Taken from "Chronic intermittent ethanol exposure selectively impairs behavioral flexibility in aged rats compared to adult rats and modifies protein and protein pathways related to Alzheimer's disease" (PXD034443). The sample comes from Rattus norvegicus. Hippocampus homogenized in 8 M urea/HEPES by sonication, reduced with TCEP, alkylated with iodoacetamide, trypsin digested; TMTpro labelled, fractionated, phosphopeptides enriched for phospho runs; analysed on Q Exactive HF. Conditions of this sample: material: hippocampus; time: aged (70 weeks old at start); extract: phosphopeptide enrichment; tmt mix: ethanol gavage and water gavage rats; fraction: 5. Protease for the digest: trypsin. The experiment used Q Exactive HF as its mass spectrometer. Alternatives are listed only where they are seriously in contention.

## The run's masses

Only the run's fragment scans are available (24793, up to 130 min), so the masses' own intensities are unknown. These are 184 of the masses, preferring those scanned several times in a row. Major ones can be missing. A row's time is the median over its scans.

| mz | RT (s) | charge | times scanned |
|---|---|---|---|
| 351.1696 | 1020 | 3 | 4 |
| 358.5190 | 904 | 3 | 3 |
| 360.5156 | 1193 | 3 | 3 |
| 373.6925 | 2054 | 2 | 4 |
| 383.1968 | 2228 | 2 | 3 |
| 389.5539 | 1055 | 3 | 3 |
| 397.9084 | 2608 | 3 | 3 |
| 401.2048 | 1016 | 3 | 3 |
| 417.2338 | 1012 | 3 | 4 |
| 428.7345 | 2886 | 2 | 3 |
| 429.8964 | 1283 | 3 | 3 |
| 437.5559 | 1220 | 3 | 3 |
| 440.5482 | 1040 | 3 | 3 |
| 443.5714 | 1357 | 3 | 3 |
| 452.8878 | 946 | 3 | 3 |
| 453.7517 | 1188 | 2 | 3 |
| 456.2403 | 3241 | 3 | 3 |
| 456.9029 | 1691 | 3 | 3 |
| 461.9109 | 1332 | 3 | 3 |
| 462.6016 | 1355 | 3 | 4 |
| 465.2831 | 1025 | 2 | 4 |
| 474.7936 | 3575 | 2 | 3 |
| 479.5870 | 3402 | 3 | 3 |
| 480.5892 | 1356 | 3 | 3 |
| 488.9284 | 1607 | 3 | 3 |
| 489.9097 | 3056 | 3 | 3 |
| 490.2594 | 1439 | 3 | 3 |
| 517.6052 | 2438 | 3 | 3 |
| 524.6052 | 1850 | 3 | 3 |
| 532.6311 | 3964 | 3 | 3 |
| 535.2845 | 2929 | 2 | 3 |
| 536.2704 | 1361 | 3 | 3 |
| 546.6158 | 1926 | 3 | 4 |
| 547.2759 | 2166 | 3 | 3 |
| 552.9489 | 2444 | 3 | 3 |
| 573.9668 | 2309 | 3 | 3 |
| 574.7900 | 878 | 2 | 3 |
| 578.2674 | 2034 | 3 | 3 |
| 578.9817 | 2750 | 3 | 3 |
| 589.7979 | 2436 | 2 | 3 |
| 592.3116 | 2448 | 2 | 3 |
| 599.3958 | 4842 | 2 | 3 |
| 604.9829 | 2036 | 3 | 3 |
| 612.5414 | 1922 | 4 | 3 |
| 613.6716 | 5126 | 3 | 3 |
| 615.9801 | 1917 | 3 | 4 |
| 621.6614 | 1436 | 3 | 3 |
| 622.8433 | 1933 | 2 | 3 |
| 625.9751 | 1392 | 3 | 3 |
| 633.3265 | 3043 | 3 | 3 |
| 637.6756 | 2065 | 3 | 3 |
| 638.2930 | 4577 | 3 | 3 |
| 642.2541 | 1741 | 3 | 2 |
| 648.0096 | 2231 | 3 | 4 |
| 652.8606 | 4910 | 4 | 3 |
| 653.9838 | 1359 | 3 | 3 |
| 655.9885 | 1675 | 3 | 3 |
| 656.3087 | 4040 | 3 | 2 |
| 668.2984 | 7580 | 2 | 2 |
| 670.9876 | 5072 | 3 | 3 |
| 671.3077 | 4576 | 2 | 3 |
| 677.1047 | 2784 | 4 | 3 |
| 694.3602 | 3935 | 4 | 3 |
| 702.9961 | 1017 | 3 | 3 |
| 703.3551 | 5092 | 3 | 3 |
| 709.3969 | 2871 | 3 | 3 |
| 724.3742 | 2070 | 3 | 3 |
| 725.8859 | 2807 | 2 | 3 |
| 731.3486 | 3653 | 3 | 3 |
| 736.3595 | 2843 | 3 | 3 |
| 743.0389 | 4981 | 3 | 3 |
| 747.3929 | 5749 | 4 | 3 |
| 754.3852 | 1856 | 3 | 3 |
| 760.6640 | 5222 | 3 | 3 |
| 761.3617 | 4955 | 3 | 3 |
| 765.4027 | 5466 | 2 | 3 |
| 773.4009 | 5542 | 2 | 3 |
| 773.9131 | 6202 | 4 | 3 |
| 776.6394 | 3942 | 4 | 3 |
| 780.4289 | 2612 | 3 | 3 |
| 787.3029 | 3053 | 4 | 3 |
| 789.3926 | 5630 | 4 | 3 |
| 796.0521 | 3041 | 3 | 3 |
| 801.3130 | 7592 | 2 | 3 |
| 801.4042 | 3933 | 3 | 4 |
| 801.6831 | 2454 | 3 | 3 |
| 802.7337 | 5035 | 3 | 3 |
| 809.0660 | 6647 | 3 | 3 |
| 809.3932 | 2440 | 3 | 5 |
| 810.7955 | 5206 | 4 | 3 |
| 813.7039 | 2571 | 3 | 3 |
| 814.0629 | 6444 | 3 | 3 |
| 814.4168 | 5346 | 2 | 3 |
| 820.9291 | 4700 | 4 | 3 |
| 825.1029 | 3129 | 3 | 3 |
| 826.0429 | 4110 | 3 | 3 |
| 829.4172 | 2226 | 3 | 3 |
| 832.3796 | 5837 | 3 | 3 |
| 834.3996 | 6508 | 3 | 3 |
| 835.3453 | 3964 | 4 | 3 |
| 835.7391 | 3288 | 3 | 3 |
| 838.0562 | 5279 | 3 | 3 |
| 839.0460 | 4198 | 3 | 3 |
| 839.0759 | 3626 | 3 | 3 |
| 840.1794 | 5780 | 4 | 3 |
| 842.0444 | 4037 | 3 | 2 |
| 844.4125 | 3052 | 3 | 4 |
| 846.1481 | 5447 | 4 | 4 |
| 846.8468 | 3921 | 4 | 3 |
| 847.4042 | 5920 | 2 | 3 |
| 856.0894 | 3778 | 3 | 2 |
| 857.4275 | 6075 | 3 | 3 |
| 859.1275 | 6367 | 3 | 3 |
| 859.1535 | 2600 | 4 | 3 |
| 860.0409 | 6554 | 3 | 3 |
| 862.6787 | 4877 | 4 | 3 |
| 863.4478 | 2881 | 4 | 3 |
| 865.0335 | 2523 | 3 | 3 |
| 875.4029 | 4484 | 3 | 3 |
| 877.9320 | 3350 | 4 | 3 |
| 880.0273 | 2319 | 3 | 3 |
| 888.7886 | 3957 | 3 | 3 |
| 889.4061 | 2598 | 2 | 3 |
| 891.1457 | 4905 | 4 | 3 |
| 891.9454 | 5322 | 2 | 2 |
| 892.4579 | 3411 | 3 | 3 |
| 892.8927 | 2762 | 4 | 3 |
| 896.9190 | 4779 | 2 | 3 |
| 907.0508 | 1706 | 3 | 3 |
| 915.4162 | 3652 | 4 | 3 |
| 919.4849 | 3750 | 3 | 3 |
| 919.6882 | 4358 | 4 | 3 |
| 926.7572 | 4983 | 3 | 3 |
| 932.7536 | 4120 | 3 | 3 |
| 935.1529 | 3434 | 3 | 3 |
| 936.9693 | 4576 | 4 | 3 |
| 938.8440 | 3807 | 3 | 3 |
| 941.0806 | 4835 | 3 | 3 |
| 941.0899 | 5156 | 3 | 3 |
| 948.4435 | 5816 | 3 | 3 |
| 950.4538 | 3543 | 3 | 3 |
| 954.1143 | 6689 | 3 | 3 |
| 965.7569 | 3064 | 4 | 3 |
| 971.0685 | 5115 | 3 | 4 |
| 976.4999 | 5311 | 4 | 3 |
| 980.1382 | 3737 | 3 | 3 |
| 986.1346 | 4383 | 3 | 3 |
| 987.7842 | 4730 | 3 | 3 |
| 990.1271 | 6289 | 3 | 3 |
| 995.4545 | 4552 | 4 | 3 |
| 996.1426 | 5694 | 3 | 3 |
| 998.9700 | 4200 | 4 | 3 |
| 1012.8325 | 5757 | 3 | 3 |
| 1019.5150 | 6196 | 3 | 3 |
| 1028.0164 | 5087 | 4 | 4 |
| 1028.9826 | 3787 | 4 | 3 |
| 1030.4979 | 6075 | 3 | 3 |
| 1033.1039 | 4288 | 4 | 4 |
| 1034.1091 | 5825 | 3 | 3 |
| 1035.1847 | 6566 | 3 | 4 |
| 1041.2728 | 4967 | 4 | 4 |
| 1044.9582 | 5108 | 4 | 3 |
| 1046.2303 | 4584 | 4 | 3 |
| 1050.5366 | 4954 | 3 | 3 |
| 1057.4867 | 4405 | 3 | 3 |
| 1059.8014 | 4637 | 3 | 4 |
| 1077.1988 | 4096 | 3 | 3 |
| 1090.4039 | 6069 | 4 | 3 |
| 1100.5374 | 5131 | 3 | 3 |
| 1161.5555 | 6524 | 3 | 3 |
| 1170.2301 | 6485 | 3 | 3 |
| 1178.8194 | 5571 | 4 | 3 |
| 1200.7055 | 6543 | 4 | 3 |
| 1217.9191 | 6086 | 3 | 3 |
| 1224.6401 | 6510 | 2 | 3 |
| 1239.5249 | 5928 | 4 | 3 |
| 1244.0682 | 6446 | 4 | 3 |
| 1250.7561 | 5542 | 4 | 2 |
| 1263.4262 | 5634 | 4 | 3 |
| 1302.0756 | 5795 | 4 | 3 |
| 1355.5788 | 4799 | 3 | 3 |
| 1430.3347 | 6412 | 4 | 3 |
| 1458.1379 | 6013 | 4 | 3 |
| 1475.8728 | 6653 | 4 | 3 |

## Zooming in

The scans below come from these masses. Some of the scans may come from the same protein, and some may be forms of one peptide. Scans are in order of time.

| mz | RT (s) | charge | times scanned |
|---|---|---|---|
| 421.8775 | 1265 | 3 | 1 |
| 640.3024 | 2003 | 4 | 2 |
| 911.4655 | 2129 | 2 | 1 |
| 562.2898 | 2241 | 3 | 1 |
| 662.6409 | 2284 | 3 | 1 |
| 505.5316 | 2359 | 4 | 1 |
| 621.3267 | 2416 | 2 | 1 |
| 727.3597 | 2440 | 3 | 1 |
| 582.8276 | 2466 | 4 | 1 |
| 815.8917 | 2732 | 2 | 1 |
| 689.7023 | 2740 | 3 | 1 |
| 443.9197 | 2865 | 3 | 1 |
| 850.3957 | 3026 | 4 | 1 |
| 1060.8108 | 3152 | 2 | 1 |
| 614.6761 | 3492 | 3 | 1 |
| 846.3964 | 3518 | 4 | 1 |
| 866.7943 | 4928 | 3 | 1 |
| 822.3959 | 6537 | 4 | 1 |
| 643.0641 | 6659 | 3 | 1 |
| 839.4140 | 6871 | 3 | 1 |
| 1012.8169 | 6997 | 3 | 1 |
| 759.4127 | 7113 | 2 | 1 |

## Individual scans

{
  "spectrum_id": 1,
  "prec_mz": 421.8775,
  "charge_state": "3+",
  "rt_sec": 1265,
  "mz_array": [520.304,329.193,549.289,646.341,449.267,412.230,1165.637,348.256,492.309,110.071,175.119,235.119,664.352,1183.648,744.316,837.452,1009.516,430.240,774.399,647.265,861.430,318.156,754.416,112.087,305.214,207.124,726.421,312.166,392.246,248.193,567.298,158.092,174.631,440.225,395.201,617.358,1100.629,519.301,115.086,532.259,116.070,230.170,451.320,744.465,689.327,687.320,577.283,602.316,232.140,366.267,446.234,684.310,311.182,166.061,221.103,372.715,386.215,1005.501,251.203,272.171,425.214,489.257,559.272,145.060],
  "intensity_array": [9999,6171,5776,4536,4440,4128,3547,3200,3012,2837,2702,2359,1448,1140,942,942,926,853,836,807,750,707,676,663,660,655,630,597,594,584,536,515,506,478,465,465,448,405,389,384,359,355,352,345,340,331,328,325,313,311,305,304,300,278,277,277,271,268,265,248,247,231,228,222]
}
Best match: [+304.2071]-SGAPHT[+79.9663]PGR
Confidence in the match: near certain
From: Cell death-inducing p53-target protein 1 (Cdip1, Q5U2U6)
Fragment annotation: y1 = 175.119; y2 = 232.140; y3 = 329.193; y5 = 647.265; y6 = 744.316; b1 = 392.246; b2 = 449.267; b3 = 520.304; b4 = 617.358; b5 = 754.416; y1-NH3 = 158.092; y3-H2O = 311.182; y3-NH3 = 312.166; y4-H3PO4 = 412.230; y5-H3PO4 = 549.289; y6-H3PO4 = 646.341; y8-H3PO4 = 774.399; b6-H3PO4 = 837.452; a3 = 492.309; a5 = 726.421; internal PH-CO = 207.124; internal PH = 235.119; immonium H = 110.071; immonium R-NH3 = 112.087; cleaved tag = 305.214

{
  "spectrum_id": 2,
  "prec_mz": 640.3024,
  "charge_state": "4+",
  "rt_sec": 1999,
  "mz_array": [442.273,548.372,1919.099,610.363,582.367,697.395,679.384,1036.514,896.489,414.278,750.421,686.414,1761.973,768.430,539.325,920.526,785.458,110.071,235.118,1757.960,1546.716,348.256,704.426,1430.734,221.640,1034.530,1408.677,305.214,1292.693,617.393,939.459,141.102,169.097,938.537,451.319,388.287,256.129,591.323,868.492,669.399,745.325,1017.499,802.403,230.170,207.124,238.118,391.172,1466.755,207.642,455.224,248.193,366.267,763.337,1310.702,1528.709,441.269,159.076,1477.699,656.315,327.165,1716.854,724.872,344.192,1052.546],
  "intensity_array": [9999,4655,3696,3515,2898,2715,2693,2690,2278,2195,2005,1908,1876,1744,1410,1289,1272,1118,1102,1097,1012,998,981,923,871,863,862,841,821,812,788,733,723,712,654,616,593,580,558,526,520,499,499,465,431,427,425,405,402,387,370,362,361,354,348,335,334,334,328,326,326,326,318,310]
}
Best match: [+304.2071]-HPASAQSS[+79.9663]PSSTPHSS[+79.9663]PK[+304.2071]
Confidence in the match: likely
Runners-up: [+304.2071]-HPASAQS[+79.9663]SPSSTPHSS[+79.9663]PK[+304.2071] (long shot)
From: Putative monooxygenase p33MONOX (P33monox, Q5U2R6)
Fragment annotation for the leading candidate: y1 = 451.319; y2 = 548.372; y4 = 802.403; y5 = 939.459; y6 = 1036.514; y9²⁺ = 656.315; y10 = 1408.677; b1 = 442.273; b1²⁺ = 221.640; b2 = 539.325; b3 = 610.363; b4 = 697.395; b5 = 768.430; b6 = 896.489; y3-H3PO4 = 617.393; y4-H3PO4 = 704.426; y6-H3PO4 = 938.537; y10-H3PO4 = 1310.702; y11-H3PO4 = 1477.699; b4-H2O = 679.384; b5-H2O = 750.421; b8-H3PO4 = 1052.546; a1 = 414.278; a3 = 582.367; a4 = 669.399; a6 = 868.492; internal PA-CO = 141.102; internal AS = 159.076; internal PA = 169.097; internal PH-CO = 207.124; internal PH = 235.118; internal PAS-H2O = 238.118; internal PAS = 256.129; internal PASA = 327.165; internal PASAQ = 455.224; immonium H = 110.071; cleaved tag = 305.214

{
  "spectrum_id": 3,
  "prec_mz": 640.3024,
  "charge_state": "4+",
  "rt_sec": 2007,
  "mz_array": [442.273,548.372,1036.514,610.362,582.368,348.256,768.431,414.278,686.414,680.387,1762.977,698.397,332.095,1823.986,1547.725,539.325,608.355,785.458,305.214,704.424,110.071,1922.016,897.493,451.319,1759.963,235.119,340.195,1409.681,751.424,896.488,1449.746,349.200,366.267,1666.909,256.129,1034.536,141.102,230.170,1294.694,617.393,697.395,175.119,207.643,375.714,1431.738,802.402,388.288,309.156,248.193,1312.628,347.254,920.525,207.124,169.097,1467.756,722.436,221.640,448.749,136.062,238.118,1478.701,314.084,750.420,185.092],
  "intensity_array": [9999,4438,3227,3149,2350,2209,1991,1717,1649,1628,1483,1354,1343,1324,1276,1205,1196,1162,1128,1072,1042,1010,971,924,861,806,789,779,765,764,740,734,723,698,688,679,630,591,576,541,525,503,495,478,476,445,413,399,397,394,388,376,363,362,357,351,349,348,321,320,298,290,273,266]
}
Best match: [+304.2071]-HPASAQSS[+79.9663]PSSTPHSS[+79.9663]PK[+304.2071]
Confidence in the match: toss-up
Runners-up: [+304.2071]-HPASAQSSPSST[+79.9663]PHSS[+79.9663]PK[+304.2071] (long shot); [+304.2071]-HPASAQS[+79.9663]SPSSTPHSS[+79.9663]PK[+304.2071] (long shot); [+304.2071]-HPASAQSSPSS[+79.9663]TPHSS[+79.9663]PK[+304.2071] (long shot)
From: Putative monooxygenase p33MONOX (P33monox, Q5U2R6)
Fragment annotation for the leading candidate: y1 = 451.319; y2 = 548.372; y4 = 802.402; y6 = 1036.514; b1 = 442.273; b1²⁺ = 221.640; b2 = 539.325; b3 = 610.362; b4 = 697.395; b4²⁺ = 349.200; b5 = 768.431; b6 = 896.488; b6²⁺ = 448.749; y3-H3PO4 = 617.393; y4-H3PO4 = 704.424; b4-H2O²⁺ = 340.195; b5-H2O = 750.420; b5-H2O²⁺ = 375.714; a1 = 414.278; a3 = 582.368; internal PA-CO = 141.102; internal PA = 169.097; internal PS = 185.092; internal PH-CO = 207.124; internal PH = 235.119; internal PAS-H2O = 238.118; internal PAS = 256.129; immonium H = 110.071; cleaved tag = 305.214

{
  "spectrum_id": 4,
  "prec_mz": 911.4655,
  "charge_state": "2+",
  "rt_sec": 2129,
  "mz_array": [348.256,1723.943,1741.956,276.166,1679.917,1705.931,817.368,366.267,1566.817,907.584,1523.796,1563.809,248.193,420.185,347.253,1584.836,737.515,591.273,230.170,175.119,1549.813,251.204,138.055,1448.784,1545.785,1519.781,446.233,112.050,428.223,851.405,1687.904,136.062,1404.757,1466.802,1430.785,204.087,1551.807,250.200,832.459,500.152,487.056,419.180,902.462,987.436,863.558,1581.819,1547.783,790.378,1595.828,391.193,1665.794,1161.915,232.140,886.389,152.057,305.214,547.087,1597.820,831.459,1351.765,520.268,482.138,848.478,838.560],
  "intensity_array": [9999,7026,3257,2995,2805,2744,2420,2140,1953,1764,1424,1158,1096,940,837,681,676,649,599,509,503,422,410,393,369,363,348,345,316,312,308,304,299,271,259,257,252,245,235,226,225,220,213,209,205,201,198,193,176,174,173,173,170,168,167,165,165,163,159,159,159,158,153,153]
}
Best match: [+304.2071]-K[+304.2071]TS[+79.9663]PEAEDTR
Confidence in the match: near certain
From: Spen family transcriptional repressor (Spen, F1M816)
Fragment annotation: y1 = 175.119; y2 = 276.166; y3 = 391.193; y5 = 591.273; y7 = 817.368; b1 = 737.515; b2 = 838.560; y8-H3PO4 = 886.389; y9-H3PO4 = 987.436; b3-H3PO4 = 907.584; b8-H3PO4 = 1448.784; parent-H2O²⁺ = 902.462; cleaved tag = 305.214

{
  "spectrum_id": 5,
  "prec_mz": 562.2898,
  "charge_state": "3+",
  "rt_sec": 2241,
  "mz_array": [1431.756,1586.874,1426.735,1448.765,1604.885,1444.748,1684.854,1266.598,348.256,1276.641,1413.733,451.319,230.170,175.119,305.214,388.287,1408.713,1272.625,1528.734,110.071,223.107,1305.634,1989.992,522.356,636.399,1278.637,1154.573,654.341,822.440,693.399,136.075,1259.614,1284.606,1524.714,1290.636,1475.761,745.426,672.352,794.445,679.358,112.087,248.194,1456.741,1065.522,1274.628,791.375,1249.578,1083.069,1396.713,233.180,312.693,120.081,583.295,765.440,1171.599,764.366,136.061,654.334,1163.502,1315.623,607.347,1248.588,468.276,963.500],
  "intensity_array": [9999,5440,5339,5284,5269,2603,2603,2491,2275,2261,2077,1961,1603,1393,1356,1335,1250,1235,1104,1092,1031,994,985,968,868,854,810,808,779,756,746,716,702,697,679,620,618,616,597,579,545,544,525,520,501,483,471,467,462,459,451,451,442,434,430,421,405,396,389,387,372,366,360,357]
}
Best match: [+304.2071]-YRS[+79.9663]EENAK[+304.2071]
Confidence in the match: very likely
From: RAB GTPase activating protein 1 (Rabgap1, D3ZX42)
Fragment annotation: y1 = 451.319; y2 = 522.356; y3 = 636.399; y4 = 765.440; b1 = 468.276; b2²⁺ = 312.693; b3 = 791.375; b6 = 1163.502; y6-H3PO4 = 963.500; b2-NH3 = 607.347; b3-H3PO4 = 693.399; b4-H3PO4 = 822.440; b6-H3PO4 = 1065.522; parent = 1684.854; immonium R-NH3 = 112.087; immonium Y = 136.075; cleaved tag = 305.214

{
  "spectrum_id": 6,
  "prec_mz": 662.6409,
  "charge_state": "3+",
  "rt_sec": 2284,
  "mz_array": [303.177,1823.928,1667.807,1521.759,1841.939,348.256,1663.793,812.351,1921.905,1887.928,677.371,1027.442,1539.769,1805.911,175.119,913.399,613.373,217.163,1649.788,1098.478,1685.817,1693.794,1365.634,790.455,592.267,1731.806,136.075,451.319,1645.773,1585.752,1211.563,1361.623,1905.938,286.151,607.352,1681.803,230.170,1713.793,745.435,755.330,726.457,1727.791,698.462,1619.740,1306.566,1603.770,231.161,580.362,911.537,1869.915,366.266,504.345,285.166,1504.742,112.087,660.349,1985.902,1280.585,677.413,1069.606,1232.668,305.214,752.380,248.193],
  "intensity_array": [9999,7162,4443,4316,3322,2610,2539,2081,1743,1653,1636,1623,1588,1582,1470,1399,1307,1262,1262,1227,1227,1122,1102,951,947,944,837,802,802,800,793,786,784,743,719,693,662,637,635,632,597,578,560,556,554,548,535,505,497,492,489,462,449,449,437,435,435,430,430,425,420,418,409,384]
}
Best match: [+304.2071]-RM[+15.9949]S[+79.9663]LANTGYSSDQR
Confidence in the match: near certain
From: Ras-specific guanine nucleotide-releasing factor 1 (Rasgrf1, P28818)
Fragment annotation: y1 = 175.119; y2 = 303.177; y5 = 592.267; y6 = 755.330; y7 = 812.351; y8 = 913.399; y9 = 1027.442; y10 = 1098.478; y11 = 1211.563; b1²⁺ = 231.161; y2-H2O = 285.166; y2-NH3 = 286.151; y12-H3PO4 = 1280.585; b3-H3PO4 = 677.371; b4-H3PO4 = 790.455; b12-H3PO4 = 1585.752; b12-CH4SO = 1619.740; parent = 1985.902; immonium R-NH3 = 112.087; immonium Y = 136.075; cleaved tag = 305.214

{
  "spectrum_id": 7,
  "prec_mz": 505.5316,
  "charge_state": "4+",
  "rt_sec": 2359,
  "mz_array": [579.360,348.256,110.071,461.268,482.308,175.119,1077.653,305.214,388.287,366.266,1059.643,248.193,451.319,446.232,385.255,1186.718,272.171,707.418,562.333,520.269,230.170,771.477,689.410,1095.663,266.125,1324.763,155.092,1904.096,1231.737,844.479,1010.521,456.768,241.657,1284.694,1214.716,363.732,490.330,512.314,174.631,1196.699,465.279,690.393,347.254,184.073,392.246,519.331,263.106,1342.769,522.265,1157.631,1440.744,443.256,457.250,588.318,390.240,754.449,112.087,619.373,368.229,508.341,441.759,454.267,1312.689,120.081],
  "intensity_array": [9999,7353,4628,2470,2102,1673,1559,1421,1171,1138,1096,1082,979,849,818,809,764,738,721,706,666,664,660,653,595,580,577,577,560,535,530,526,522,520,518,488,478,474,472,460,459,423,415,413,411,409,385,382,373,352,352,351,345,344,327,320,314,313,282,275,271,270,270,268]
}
Best match: [+304.2071]-SS[+79.9663]PSK[+304.2071]HQPPPIR
Confidence in the match: very likely
From: Dihydropyrimidinase-related protein 1 (Crmp1, Q62950)
Fragment annotation: y1 = 175.119; y3 = 385.255; y4 = 482.308; y4²⁺ = 241.657; y5 = 579.360; y6 = 707.418; y7 = 844.479; b1 = 392.246; b5²⁺ = 588.318; b6 = 1312.689; b7 = 1440.744; y3-NH3 = 368.229; y4-NH3 = 465.279; y5-NH3 = 562.333; y6-NH3 = 690.393; b2-H3PO4 = 461.268; b5-H3PO4 = 1077.653; b6-H3PO4 = 1214.716; b7-H3PO4 = 1342.769; a6 = 1284.694; internal HQ = 266.125; internal PSK[+304.2071]H = 754.449; immonium H = 110.071; immonium R-NH3 = 112.087; cleaved tag = 305.214

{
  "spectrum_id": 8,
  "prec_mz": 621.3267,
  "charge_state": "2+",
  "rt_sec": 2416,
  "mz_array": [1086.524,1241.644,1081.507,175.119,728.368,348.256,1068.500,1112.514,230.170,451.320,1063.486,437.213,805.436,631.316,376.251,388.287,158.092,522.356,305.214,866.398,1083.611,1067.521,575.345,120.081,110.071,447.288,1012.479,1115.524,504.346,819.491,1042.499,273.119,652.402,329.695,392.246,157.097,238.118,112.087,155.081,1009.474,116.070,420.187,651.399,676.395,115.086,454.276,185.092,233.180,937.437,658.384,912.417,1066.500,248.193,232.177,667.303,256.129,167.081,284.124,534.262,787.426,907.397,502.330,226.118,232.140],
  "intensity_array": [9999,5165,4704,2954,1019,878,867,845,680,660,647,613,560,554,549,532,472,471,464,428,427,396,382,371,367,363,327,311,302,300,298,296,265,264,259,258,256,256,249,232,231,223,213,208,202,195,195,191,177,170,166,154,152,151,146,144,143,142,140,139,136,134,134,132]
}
Best match: [+304.2071]-AAQTEFDR
Confidence in the match: near certain
From: Endophilin-B2 (Sh3glb2, Q5PPJ9)
Fragment annotation: y1 = 175.119; y3 = 437.213; y5 = 667.303; y7 = 866.398; b1 = 376.251; b2 = 447.288; b3 = 575.345; b4 = 676.395; b5 = 805.436; b7 = 1067.521; y1-NH3 = 158.092; y2-NH3 = 273.119; y3-NH3 = 420.187; b4-H2O = 658.384; b5-H2O = 787.426; a1 = 348.256; parent = 1241.644; immonium R-NH3 = 112.087; immonium F = 120.081; cleaved tag = 305.214

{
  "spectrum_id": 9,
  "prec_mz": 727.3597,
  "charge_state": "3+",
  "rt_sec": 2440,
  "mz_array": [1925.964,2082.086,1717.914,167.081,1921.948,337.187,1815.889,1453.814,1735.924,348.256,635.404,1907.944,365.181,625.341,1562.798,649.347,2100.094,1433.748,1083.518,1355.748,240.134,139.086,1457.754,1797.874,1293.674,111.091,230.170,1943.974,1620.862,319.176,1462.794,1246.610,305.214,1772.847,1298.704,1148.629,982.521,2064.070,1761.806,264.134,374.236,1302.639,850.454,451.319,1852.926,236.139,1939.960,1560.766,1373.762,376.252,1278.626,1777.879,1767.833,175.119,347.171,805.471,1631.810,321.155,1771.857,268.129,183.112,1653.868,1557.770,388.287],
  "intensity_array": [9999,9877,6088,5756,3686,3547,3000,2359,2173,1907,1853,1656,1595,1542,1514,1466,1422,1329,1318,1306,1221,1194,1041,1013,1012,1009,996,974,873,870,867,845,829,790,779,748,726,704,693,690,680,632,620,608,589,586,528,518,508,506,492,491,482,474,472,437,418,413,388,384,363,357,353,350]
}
Best match: [+304.2071]-AASDSC[+57.0215]K[+304.2071]EPVANS[+79.9663]R
Confidence in the match: very likely
From: Zinc finger protein 532 (Zfp532, A0A0G2JZQ5)
Fragment annotation: y1 = 175.119; b1 = 376.252; b4 = 649.347; b8 = 1457.754; b10 = 1653.868; y6-H3PO4 = 625.341; y10-H3PO4 = 1433.748; a1 = 348.256; cleaved tag = 305.214

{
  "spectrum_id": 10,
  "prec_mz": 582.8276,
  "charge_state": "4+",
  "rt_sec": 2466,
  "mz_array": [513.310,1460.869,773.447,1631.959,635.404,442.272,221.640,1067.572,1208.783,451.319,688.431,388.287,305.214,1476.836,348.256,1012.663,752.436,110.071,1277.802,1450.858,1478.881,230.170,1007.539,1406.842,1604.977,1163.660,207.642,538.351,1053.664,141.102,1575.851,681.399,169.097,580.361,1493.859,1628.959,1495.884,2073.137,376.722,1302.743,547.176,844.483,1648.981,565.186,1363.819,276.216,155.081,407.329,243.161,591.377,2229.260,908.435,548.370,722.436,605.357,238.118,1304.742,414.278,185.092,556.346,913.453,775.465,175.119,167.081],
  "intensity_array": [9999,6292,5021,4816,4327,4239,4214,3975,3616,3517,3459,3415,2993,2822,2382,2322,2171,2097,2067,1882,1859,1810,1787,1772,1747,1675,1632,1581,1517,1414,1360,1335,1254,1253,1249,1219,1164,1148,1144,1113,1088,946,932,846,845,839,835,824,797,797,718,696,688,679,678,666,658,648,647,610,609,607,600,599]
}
Best match: [+304.2071]-HAAPAPSAK[+304.2071]S[+79.9663]SPSK[+304.2071]
Confidence in the match: toss-up
Runners-up: [+304.2071]-HAAPAPS[+79.9663]AK[+304.2071]SSPSK[+304.2071] (toss-up); [+304.2071]-HAAPAPSAK[+304.2071]SS[+79.9663]PSK[+304.2071] (long shot)
From: Dihydropyrimidinase-related protein 1 (Crmp1, Q62950)
Fragment annotation for the leading candidate: y1 = 451.319; y2 = 538.351; y3 = 635.404; y4 = 722.436; b1 = 442.272; b1²⁺ = 221.640; b2 = 513.310; b4 = 681.399; b5 = 752.436; b5²⁺ = 376.722; y9-H3PO4 = 1478.881; y10-H3PO4²⁺ = 775.465; a1 = 414.278; a3 = 556.346; internal SAK[+304.2071] = 591.377; internal PSAK[+304.2071] = 688.431; immonium H = 110.071; cleaved tag = 305.214

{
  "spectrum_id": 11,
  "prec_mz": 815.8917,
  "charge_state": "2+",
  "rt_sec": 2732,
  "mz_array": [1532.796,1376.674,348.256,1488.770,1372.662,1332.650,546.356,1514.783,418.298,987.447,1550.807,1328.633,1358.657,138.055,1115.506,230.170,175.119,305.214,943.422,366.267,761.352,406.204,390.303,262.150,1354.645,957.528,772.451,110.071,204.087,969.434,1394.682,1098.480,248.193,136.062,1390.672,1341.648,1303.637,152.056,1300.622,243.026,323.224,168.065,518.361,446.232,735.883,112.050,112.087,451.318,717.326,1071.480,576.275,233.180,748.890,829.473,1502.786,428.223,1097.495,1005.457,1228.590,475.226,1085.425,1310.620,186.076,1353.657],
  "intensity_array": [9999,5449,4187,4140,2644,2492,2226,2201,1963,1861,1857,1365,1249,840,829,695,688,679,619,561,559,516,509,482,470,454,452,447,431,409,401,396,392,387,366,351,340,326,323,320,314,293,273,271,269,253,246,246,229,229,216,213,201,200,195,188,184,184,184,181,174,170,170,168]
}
Best match: [+304.2071]-LQPEGQTS[+79.9663]GSSR
Confidence in the match: very likely
Runners-up: [+304.2071]-LQPEGQT[+79.9663]SGSSR (long shot)
From: Liprin-alpha-3 (Ppfia3, Q91Z79)
Fragment annotation for the leading candidate: y1 = 175.119; y2 = 262.150; y4 = 406.204; y10 = 1085.425; b1 = 418.298; b2 = 546.356; b4 = 772.451; b5 = 829.473; b6 = 957.528; y5-H3PO4 = 475.226; y6-H3PO4 = 576.275; y8-H3PO4 = 761.352; y10-H3PO4 = 987.447; y11-H3PO4 = 1115.506; a1 = 390.303; a2 = 518.361; immonium R-NH3 = 112.087; cleaved tag = 305.214

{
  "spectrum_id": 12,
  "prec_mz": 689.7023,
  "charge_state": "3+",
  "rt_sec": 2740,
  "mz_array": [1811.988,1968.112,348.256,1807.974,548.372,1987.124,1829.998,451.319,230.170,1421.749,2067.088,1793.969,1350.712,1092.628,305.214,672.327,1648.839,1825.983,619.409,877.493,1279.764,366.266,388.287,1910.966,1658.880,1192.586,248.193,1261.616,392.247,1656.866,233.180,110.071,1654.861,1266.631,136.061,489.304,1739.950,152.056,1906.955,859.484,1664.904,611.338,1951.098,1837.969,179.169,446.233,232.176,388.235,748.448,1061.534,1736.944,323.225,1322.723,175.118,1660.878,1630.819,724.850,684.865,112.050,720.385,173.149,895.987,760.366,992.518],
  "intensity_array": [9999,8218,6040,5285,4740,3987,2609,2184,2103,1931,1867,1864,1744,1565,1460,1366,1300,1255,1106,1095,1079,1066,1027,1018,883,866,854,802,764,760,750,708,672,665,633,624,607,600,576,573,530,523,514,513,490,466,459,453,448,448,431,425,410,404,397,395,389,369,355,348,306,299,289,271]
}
Best match: [+304.2071]-GK[+304.2071]NS[+79.9663]DEEAPK[+304.2071]
Confidence in the match: near certain
From: Inhibitor of growth protein (Ing4, A0A8J8YN55)
Fragment annotation: y1 = 451.319; y2 = 548.372; y3 = 619.409; y4 = 748.448; y5 = 877.493; y6 = 992.518; b7²⁺ = 724.850; b8²⁺ = 760.366; y5-H2O = 859.484; y7-H3PO4 = 1061.534; b4-H3PO4²⁺ = 489.304; b5-H3PO4 = 1092.628; b6-H3PO4²⁺ = 611.338; b7-H3PO4 = 1350.712; b8-H3PO4 = 1421.749; parent = 2067.088; cleaved tag = 305.214

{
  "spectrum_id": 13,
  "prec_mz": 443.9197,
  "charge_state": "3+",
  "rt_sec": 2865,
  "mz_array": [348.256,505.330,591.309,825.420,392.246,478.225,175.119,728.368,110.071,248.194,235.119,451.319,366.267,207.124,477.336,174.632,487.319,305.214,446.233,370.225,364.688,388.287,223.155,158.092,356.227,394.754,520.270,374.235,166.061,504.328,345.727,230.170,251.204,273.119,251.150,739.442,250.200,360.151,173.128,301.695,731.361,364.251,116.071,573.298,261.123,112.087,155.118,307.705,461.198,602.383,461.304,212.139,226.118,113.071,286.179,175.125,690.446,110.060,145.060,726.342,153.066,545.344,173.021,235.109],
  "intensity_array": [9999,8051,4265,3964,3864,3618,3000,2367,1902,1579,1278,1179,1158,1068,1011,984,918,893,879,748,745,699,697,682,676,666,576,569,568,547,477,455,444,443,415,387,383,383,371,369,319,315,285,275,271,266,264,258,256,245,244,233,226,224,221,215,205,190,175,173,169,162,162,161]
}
Best match: [+304.2071]-SIPHITSDR
Confidence in the match: near certain
From: Dihydropyrimidinase-related protein 1 (Crmp1, Q62950)
Fragment annotation: y1 = 175.119; y4 = 478.225; y5 = 591.309; y6 = 728.368; y6²⁺ = 364.688; y7 = 825.420; b1 = 392.246; b2 = 505.330; b3 = 602.383; b4 = 739.442; b4²⁺ = 370.225; y1-NH3 = 158.092; y2-NH3 = 273.119; y3-NH3 = 360.151; y4-NH3 = 461.198; y5-H2O = 573.298; b2-H2O = 487.319; a1 = 364.251; a2 = 477.336; internal PH-CO = 207.124; internal HI-CO = 223.155; internal PH = 235.119; internal HI = 251.150; immonium H = 110.071; immonium R-NH3 = 112.087; cleaved tag = 305.214

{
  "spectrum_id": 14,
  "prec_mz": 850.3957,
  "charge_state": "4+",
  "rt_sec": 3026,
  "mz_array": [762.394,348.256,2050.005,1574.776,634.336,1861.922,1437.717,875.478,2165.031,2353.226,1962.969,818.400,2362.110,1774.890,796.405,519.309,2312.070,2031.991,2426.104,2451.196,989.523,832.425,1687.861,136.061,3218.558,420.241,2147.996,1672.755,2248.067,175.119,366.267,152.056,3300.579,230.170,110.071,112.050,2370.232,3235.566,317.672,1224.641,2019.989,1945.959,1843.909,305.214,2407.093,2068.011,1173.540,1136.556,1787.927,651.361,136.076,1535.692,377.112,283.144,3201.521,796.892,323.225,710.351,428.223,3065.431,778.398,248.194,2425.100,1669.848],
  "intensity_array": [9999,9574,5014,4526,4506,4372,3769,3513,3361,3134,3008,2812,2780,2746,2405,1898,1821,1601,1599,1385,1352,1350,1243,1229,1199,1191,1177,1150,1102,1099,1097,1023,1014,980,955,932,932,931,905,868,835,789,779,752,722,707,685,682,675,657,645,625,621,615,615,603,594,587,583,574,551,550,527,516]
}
Best match: [+304.2071]-DVDQINM[+15.9949]DSTSSLHGS[+79.9663]SLHRPSTEQTR
Confidence in the match: toss-up
Runners-up: [+304.2071]-DVDQINM[+15.9949]DSTSSLHGSS[+79.9663]LHRPSTEQTR (toss-up)
From: Family with sequence similarity 131, member B (Fam131b, F8WFH6)
Fragment annotation for the leading candidate: y1 = 175.119; y7 = 818.400; y10 = 1224.641; y13 = 1535.692; y14 = 1672.755; y19 = 2147.996; b1 = 420.241; b2 = 519.309; b3 = 634.336; b4 = 762.394; b5 = 875.478; b6 = 989.523; b7 = 1136.556; y13-H3PO4 = 1437.717; y14-H3PO4 = 1574.776; y15-H3PO4 = 1687.861; y16-H3PO4 = 1774.890; y17-H3PO4 = 1861.922; y18-H3PO4 = 1962.969; y19-H3PO4 = 2050.005; y20-H3PO4 = 2165.031; y21-H3PO4 = 2312.070; y22-H3PO4 = 2426.104; internal NM[+15.9949]D = 377.112; immonium H = 110.071; cleaved tag = 305.214

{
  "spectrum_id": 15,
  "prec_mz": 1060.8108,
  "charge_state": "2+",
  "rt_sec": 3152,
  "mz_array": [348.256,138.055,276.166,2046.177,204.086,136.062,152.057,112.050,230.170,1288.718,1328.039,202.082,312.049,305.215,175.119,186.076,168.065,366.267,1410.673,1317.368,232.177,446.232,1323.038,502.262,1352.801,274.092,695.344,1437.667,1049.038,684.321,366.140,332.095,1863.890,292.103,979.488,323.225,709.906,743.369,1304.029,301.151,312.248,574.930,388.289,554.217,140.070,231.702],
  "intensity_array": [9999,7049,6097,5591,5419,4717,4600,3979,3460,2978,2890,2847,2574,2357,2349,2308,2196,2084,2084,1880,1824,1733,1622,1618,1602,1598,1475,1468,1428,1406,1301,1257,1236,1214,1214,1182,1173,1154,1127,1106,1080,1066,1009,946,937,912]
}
Best match: none found

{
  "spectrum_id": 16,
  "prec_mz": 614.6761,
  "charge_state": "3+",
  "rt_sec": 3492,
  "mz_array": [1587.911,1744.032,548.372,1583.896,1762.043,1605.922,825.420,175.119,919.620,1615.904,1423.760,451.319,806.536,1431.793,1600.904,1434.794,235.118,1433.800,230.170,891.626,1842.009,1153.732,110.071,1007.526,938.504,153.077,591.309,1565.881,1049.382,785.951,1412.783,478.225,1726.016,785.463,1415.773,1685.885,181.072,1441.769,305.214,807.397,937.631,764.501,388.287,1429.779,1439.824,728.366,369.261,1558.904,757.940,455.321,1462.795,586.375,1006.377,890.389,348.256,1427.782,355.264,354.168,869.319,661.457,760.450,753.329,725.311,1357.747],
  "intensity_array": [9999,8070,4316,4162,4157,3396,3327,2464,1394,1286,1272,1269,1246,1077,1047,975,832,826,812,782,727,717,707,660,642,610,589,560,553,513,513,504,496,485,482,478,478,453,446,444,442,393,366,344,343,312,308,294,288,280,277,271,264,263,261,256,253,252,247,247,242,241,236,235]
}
Relative to scan 13, the neutral mass is about 512.27 Da heavier. Shared peaks include scan 13's y1, y4, y5, y6 and y7.
Best match: [+304.2071]-K[+304.2071]S[+79.9663]IPHITSDR
Confidence in the match: near certain
From: Dihydropyrimidinase-related protein 1 (Crmp1, Q62950)
Fragment annotation: y1 = 175.119; y4 = 478.225; y5 = 591.309; y6 = 728.366; y7 = 825.420; y8 = 938.504; b1²⁺ = 369.261; y9-H3PO4 = 1007.526; b2-H3PO4 = 806.536; b3-H3PO4 = 919.620; b5-H3PO4 = 1153.732; b9-H3PO4²⁺ = 785.463; parent = 1842.009; immonium H = 110.071; cleaved tag = 305.214

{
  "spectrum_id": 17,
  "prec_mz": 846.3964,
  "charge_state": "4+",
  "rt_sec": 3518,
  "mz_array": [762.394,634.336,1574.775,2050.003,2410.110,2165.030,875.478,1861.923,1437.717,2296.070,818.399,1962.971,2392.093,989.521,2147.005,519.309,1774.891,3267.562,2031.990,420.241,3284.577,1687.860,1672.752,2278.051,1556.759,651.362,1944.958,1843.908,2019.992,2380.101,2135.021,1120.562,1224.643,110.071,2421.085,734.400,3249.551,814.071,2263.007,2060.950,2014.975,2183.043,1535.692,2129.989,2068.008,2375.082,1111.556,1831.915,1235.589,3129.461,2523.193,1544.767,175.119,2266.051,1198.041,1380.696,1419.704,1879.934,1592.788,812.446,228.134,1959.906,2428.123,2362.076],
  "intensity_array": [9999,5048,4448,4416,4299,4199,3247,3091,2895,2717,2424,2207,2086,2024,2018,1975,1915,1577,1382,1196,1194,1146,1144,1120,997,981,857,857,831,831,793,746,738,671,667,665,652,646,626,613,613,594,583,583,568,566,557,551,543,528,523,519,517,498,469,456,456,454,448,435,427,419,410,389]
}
Best match: [+304.2071]-DVDQINMDSTSSLHGSS[+79.9663]LHRPSTEQTR
Confidence in the match: toss-up
Runners-up: [+304.2071]-DVDQINMDSTSSLHGS[+79.9663]SLHRPSTEQTR (toss-up)
From: Family with sequence similarity 131, member B (Fam131b, F8WFH6)
Fragment annotation for the leading candidate: y1 = 175.119; y7 = 818.399; y9 = 1111.556; y10 = 1224.643; y13 = 1535.692; y14 = 1672.752; y17 = 1959.906; y18 = 2060.950; y20 = 2263.007; b1 = 420.241; b2 = 519.309; b3 = 634.336; b4 = 762.394; b5 = 875.478; b6 = 989.521; b7 = 1120.562; b8 = 1235.589; y12-H3PO4 = 1380.696; y13-H3PO4 = 1437.717; y14-H3PO4 = 1574.775; y15-H3PO4 = 1687.860; y16-H3PO4 = 1774.891; y17-H3PO4 = 1861.923; y18-H3PO4 = 1962.971; y19-H3PO4 = 2050.003; y20-H3PO4 = 2165.030; y21-H3PO4 = 2296.070; y22-H3PO4 = 2410.110; y23-H3PO4 = 2523.193; a4 = 734.400; internal IN = 228.134; immonium H = 110.071

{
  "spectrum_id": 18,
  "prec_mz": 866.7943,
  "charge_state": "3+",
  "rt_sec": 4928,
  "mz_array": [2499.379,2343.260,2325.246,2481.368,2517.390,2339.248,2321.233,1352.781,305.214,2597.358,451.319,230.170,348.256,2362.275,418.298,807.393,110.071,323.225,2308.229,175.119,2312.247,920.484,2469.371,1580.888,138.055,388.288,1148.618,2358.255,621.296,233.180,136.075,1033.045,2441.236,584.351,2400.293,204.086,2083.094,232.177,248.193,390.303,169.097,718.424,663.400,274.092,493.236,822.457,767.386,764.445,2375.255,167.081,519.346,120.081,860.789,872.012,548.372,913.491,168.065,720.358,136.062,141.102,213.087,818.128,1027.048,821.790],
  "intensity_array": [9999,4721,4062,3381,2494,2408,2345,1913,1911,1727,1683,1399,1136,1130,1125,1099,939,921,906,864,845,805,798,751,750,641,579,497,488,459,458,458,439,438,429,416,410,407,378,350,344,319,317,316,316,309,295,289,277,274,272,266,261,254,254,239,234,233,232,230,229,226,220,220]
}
Best match: [+304.2071]-LTGSTS[+79.9663]SLN[+0.9840]K[+304.2071]LSVQSSGSR
Confidence in the match: very likely
From: Exocyst complex component 1 (Exoc1, A0A8I5ZLJ5)
Fragment annotation: y1 = 175.119; y5 = 493.236; y6 = 621.296; y7 = 720.358; y8 = 807.393; y9 = 920.484; y10 = 1352.781; y12 = 1580.888; b1 = 418.298; b2 = 519.346; b4 = 663.400; b5 = 764.445; y18-H3PO4 = 2083.094; b9-H3PO4 = 1148.618; a1 = 390.303; a3 = 548.372; parent-H2O³⁺ = 860.789; cleaved tag = 305.214

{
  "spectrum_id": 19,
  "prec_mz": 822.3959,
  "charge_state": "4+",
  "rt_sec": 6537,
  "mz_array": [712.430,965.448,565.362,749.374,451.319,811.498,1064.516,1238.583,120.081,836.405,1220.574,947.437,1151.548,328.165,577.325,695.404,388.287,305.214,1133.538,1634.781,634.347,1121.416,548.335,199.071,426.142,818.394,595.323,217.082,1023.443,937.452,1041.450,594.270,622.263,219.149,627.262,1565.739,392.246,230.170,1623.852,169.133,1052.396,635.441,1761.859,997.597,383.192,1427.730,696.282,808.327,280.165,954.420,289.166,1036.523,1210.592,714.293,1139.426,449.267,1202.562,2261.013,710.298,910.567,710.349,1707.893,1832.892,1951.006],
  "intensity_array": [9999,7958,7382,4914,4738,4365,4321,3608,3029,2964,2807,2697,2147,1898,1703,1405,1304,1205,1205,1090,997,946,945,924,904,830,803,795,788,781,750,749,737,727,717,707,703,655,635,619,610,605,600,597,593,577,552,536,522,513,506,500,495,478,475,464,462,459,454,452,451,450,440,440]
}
Best match: [+304.2071]-SGQGDSEVSSPFT[+79.9663]PVADEDSVVFNK[+304.2071]
Confidence in the match: very likely
From: RAB GTPase activating protein 1 (Rabgap1, D3ZX42)
Fragment annotation: y1 = 451.319; y2 = 565.362; y3 = 712.430; y4 = 811.498; y5 = 910.567; y6 = 997.597; y10 = 1427.730; y12 = 1623.852; b1 = 392.246; b2 = 449.267; b3 = 577.325; b4 = 634.347; b5 = 749.374; b6 = 836.405; b7 = 965.448; b8 = 1064.516; b9 = 1151.548; b10 = 1238.583; y2-NH3 = 548.335; y3-NH3 = 695.404; y15-H3PO4 = 1951.006; b6-H2O = 818.394; b7-H2O = 947.437; b9-H2O = 1133.538; b10-H2O = 1220.574; b13-H3PO4 = 1565.739; b15-H3PO4 = 1761.859; b16-H3PO4 = 1832.892; a7 = 937.452; a8 = 1036.523; a10 = 1210.592; internal SE-H2O = 199.071; internal SE = 217.082; internal PVAD = 383.192; internal PFT[+79.9663] = 426.142; internal PFT[+79.9663]PV = 622.263; internal PVADED = 627.262; immonium F = 120.081; cleaved tag = 305.214

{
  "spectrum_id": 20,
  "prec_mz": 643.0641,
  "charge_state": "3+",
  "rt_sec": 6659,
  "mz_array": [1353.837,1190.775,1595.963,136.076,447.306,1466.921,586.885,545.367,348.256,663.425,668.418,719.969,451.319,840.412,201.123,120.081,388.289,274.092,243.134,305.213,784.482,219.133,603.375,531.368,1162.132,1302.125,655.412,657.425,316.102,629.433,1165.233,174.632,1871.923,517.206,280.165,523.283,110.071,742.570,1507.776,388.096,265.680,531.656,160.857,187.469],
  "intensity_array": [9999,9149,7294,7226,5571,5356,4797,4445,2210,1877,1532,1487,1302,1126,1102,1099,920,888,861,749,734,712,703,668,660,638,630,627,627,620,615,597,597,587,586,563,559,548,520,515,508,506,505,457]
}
Best match: [+304.2071]-GK[+304.2071]VPVTYLELLS
Confidence in the match: near certain
From: Endophilin-B2 (Sh3glb2, Q5PPJ9)
Fragment annotation: y2 = 219.133; b3²⁺ = 447.306; b5²⁺ = 545.367; b6 = 1190.775; b7 = 1353.837; b8 = 1466.921; b9 = 1595.963; y2-H2O = 201.123; b6-H2O²⁺ = 586.885; b7-H2O²⁺ = 668.418; internal LE = 243.134; internal K[+304.2071]VP = 629.433; immonium Y = 136.076; cleaved tag = 305.213

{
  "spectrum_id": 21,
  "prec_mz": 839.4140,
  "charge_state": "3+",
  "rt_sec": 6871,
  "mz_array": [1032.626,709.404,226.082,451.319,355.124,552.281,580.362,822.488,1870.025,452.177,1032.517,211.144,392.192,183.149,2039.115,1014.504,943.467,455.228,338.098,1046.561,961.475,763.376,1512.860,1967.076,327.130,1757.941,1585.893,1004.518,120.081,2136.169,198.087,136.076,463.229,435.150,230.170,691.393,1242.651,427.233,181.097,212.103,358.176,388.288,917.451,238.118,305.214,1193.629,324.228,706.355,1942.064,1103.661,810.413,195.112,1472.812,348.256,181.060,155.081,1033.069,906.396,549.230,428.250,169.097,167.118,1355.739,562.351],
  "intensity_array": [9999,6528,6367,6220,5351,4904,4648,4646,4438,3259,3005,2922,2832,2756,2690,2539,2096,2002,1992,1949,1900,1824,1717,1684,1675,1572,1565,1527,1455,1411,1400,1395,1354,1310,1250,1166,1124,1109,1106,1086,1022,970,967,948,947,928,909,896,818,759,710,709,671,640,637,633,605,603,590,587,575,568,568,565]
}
Best match: [+42.0106]-S[+79.9663]NEPPPPYPGGPTAPLLEEK[+304.2071]
Confidence in the match: near certain
From: Cell death-inducing p53-target protein 1 (Cdip1, Q5U2U6)
Fragment annotation: y1 = 451.319; y2 = 580.362; y3 = 709.404; y4 = 822.488; y6 = 1032.626; y7 = 1103.661; y12 = 1512.860; y15 = 1870.025; y16 = 1967.076; y2-H2O = 562.351; y3-H2O = 691.393; b2-H3PO4 = 226.082; b3-H3PO4 = 355.124; b4-H3PO4 = 452.177; b5-H3PO4 = 549.230; b8-H3PO4 = 906.396; internal PG = 155.081; internal PP-CO = 167.118; internal AP = 169.097; internal PL-CO = 183.149; internal PP = 195.112; internal PL = 211.144; internal PGG = 212.103; internal PLL = 324.228; internal PPY = 358.176; internal PPPY = 455.228; internal PPPPY = 552.281; immonium Y = 136.076; cleaved tag = 305.214

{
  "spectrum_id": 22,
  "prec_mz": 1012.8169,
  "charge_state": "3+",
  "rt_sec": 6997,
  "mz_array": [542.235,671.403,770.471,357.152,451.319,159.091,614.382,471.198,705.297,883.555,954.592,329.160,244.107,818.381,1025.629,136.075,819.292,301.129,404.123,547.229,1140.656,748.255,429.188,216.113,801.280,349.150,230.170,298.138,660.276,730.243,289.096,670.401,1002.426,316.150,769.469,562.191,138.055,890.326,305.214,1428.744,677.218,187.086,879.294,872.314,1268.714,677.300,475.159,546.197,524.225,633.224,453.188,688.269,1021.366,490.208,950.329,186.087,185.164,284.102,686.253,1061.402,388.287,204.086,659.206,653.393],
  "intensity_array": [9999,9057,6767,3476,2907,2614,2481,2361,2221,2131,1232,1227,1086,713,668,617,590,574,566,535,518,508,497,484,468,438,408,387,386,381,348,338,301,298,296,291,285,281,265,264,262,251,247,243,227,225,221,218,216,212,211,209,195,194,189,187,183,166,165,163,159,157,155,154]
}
Best match: [+42.0106]-AGWNAYIDSLMADGTC[+57.0215]QDAAIVGYK[+304.2071]
Confidence in the match: near certain
From: Profilin-1 (Pfn1, P62963)
Fragment annotation: y1 = 451.319; y2 = 614.382; y3 = 671.403; y4 = 770.471; y5 = 883.555; y6 = 954.592; y7 = 1025.629; y8 = 1140.656; y9 = 1268.714; y10 = 1428.744; b3 = 357.152; b4 = 471.198; b5 = 542.235; b6 = 705.297; b7 = 818.381; y3-H2O = 653.393; b4-H2O = 453.188; b5-H2O = 524.225; b6-NH3 = 688.269; b9-H2O = 1002.426; a3 = 329.160; a6 = 677.300; internal NA = 186.087; internal GW-CO = 216.113; internal GW = 244.107; internal C[+57.0215]Q = 289.096; internal IDS-H2O = 298.138; internal WN = 301.129; internal IDS = 316.150; internal NAY = 349.150; internal C[+57.0215]QD = 404.123; internal GWNA = 429.188; internal C[+57.0215]QDA = 475.159; immonium Y = 136.075; immonium W = 159.091; cleaved tag = 305.214

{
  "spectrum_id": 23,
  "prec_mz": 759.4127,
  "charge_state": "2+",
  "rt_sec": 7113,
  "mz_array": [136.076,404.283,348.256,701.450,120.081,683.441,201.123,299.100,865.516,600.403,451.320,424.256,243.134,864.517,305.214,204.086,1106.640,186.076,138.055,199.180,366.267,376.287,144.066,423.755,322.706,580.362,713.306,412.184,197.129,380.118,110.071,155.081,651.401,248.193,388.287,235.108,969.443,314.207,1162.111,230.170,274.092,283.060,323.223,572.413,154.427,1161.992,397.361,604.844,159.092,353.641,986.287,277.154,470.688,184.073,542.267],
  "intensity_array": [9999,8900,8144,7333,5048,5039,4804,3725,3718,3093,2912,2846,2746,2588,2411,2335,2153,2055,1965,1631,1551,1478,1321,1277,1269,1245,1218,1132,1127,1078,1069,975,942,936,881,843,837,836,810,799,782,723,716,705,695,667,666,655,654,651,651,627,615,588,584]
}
Best match: [+304.2071]-VPVTYLELLS[+79.9663]
Confidence in the match: near certain
From: Endophilin-B2 (Sh3glb2, Q5PPJ9)
Fragment annotation: y2 = 299.100; y3 = 412.184; b1 = 404.283; b3 = 600.403; b4 = 701.450; b5 = 864.517; b7 = 1106.640; y2-H3PO4 = 201.123; y3-H3PO4 = 314.207; b4-H2O = 683.441; a1 = 376.287; a3 = 572.413; internal PV = 197.129; internal LE = 243.134; internal YL = 277.154; immonium Y = 136.076; cleaved tag = 305.214

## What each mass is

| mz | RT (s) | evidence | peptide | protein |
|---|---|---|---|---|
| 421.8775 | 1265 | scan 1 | [+304.2071]-SGAPHT[+79.9663]PGR | Cdip1 |
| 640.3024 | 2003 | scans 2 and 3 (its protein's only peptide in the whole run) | [+304.2071]-HPASAQSS[+79.9663]PSSTPHSS[+79.9663]PK[+304.2071] (site uncertain) | P33monox (rests on one peptide) |
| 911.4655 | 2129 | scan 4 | [+304.2071]-K[+304.2071]TS[+79.9663]PEAEDTR | Spen |
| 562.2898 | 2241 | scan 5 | [+304.2071]-YRS[+79.9663]EENAK[+304.2071] | Rabgap1 |
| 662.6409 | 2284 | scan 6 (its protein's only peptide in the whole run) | [+304.2071]-RM[+15.9949]S[+79.9663]LANTGYSSDQR | Rasgrf1 (rests on one peptide) |
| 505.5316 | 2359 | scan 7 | [+304.2071]-SS[+79.9663]PSK[+304.2071]HQPPPIR | Crmp1 |
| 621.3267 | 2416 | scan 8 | [+304.2071]-AAQTEFDR | Sh3glb2 |
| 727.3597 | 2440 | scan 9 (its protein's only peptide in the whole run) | [+304.2071]-AASDSC[+57.0215]K[+304.2071]EPVANS[+79.9663]R | Zfp532 (rests on one peptide) |
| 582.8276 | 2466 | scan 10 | [+304.2071]-HAAPAPSAK[+304.2071]S[+79.9663]SPSK[+304.2071] (site uncertain) | Crmp1 |
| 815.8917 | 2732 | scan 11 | [+304.2071]-LQPEGQTS[+79.9663]GSSR (site uncertain) | Ppfia3 |
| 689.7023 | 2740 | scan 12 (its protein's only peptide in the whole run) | [+304.2071]-GK[+304.2071]NS[+79.9663]DEEAPK[+304.2071] | Ing4 (rests on one peptide) |
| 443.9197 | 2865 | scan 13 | [+304.2071]-SIPHITSDR | Crmp1 |
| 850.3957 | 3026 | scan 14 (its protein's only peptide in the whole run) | [+304.2071]-DVDQINM[+15.9949]DSTSSLHGS[+79.9663]SLHRPSTEQTR (site uncertain) | Fam131b (rests on one peptide) |
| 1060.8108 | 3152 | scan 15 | unknown | - |
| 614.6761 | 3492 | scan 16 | [+304.2071]-K[+304.2071]S[+79.9663]IPHITSDR | Crmp1 |
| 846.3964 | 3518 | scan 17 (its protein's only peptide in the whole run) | [+304.2071]-DVDQINMDSTSSLHGSS[+79.9663]LHRPSTEQTR (site uncertain) | Fam131b (rests on one peptide) |
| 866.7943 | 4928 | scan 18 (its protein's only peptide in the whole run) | [+304.2071]-LTGSTS[+79.9663]SLN[+0.9840]K[+304.2071]LSVQSSGSR | Exoc1 (rests on one peptide) |
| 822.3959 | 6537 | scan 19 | [+304.2071]-SGQGDSEVSSPFT[+79.9663]PVADEDSVVFNK[+304.2071] | Rabgap1 |
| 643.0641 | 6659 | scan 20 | [+304.2071]-GK[+304.2071]VPVTYLELLS | Sh3glb2 |
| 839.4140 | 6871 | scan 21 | [+42.0106]-S[+79.9663]NEPPPPYPGGPTAPLLEEK[+304.2071] | Cdip1 |
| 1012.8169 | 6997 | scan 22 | [+42.0106]-AGWNAYIDSLMADGTC[+57.0215]QDAAIVGYK[+304.2071] | Pfn1 |
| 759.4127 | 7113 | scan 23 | [+304.2071]-VPVTYLELLS[+79.9663] | Sh3glb2 |

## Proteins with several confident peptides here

- Scans 1 and 21: 2 peptides of Cell death-inducing p53-target protein 1 (Cdip1, Q5U2U6). These scans cover residues 2-30 of its 208 residues.
- Scans 5 and 19: 2 peptides of RAB GTPase activating protein 1 (Rabgap1, D3ZX42). These scans cover residues 121-145 and 787-794 of its 1065 residues.
- Scans 7, 10, 13 and 16: 4 peptides of Dihydropyrimidinase-related protein 1 (Crmp1, Q62950). These scans cover residues 7-16 and 512-532 of its 572 residues.
- Scans 8, 20 and 23: 3 peptides of Endophilin-B2 (Sh3glb2, Q5PPJ9). These scans cover residues 227-234 and 393-404 of its 404 residues.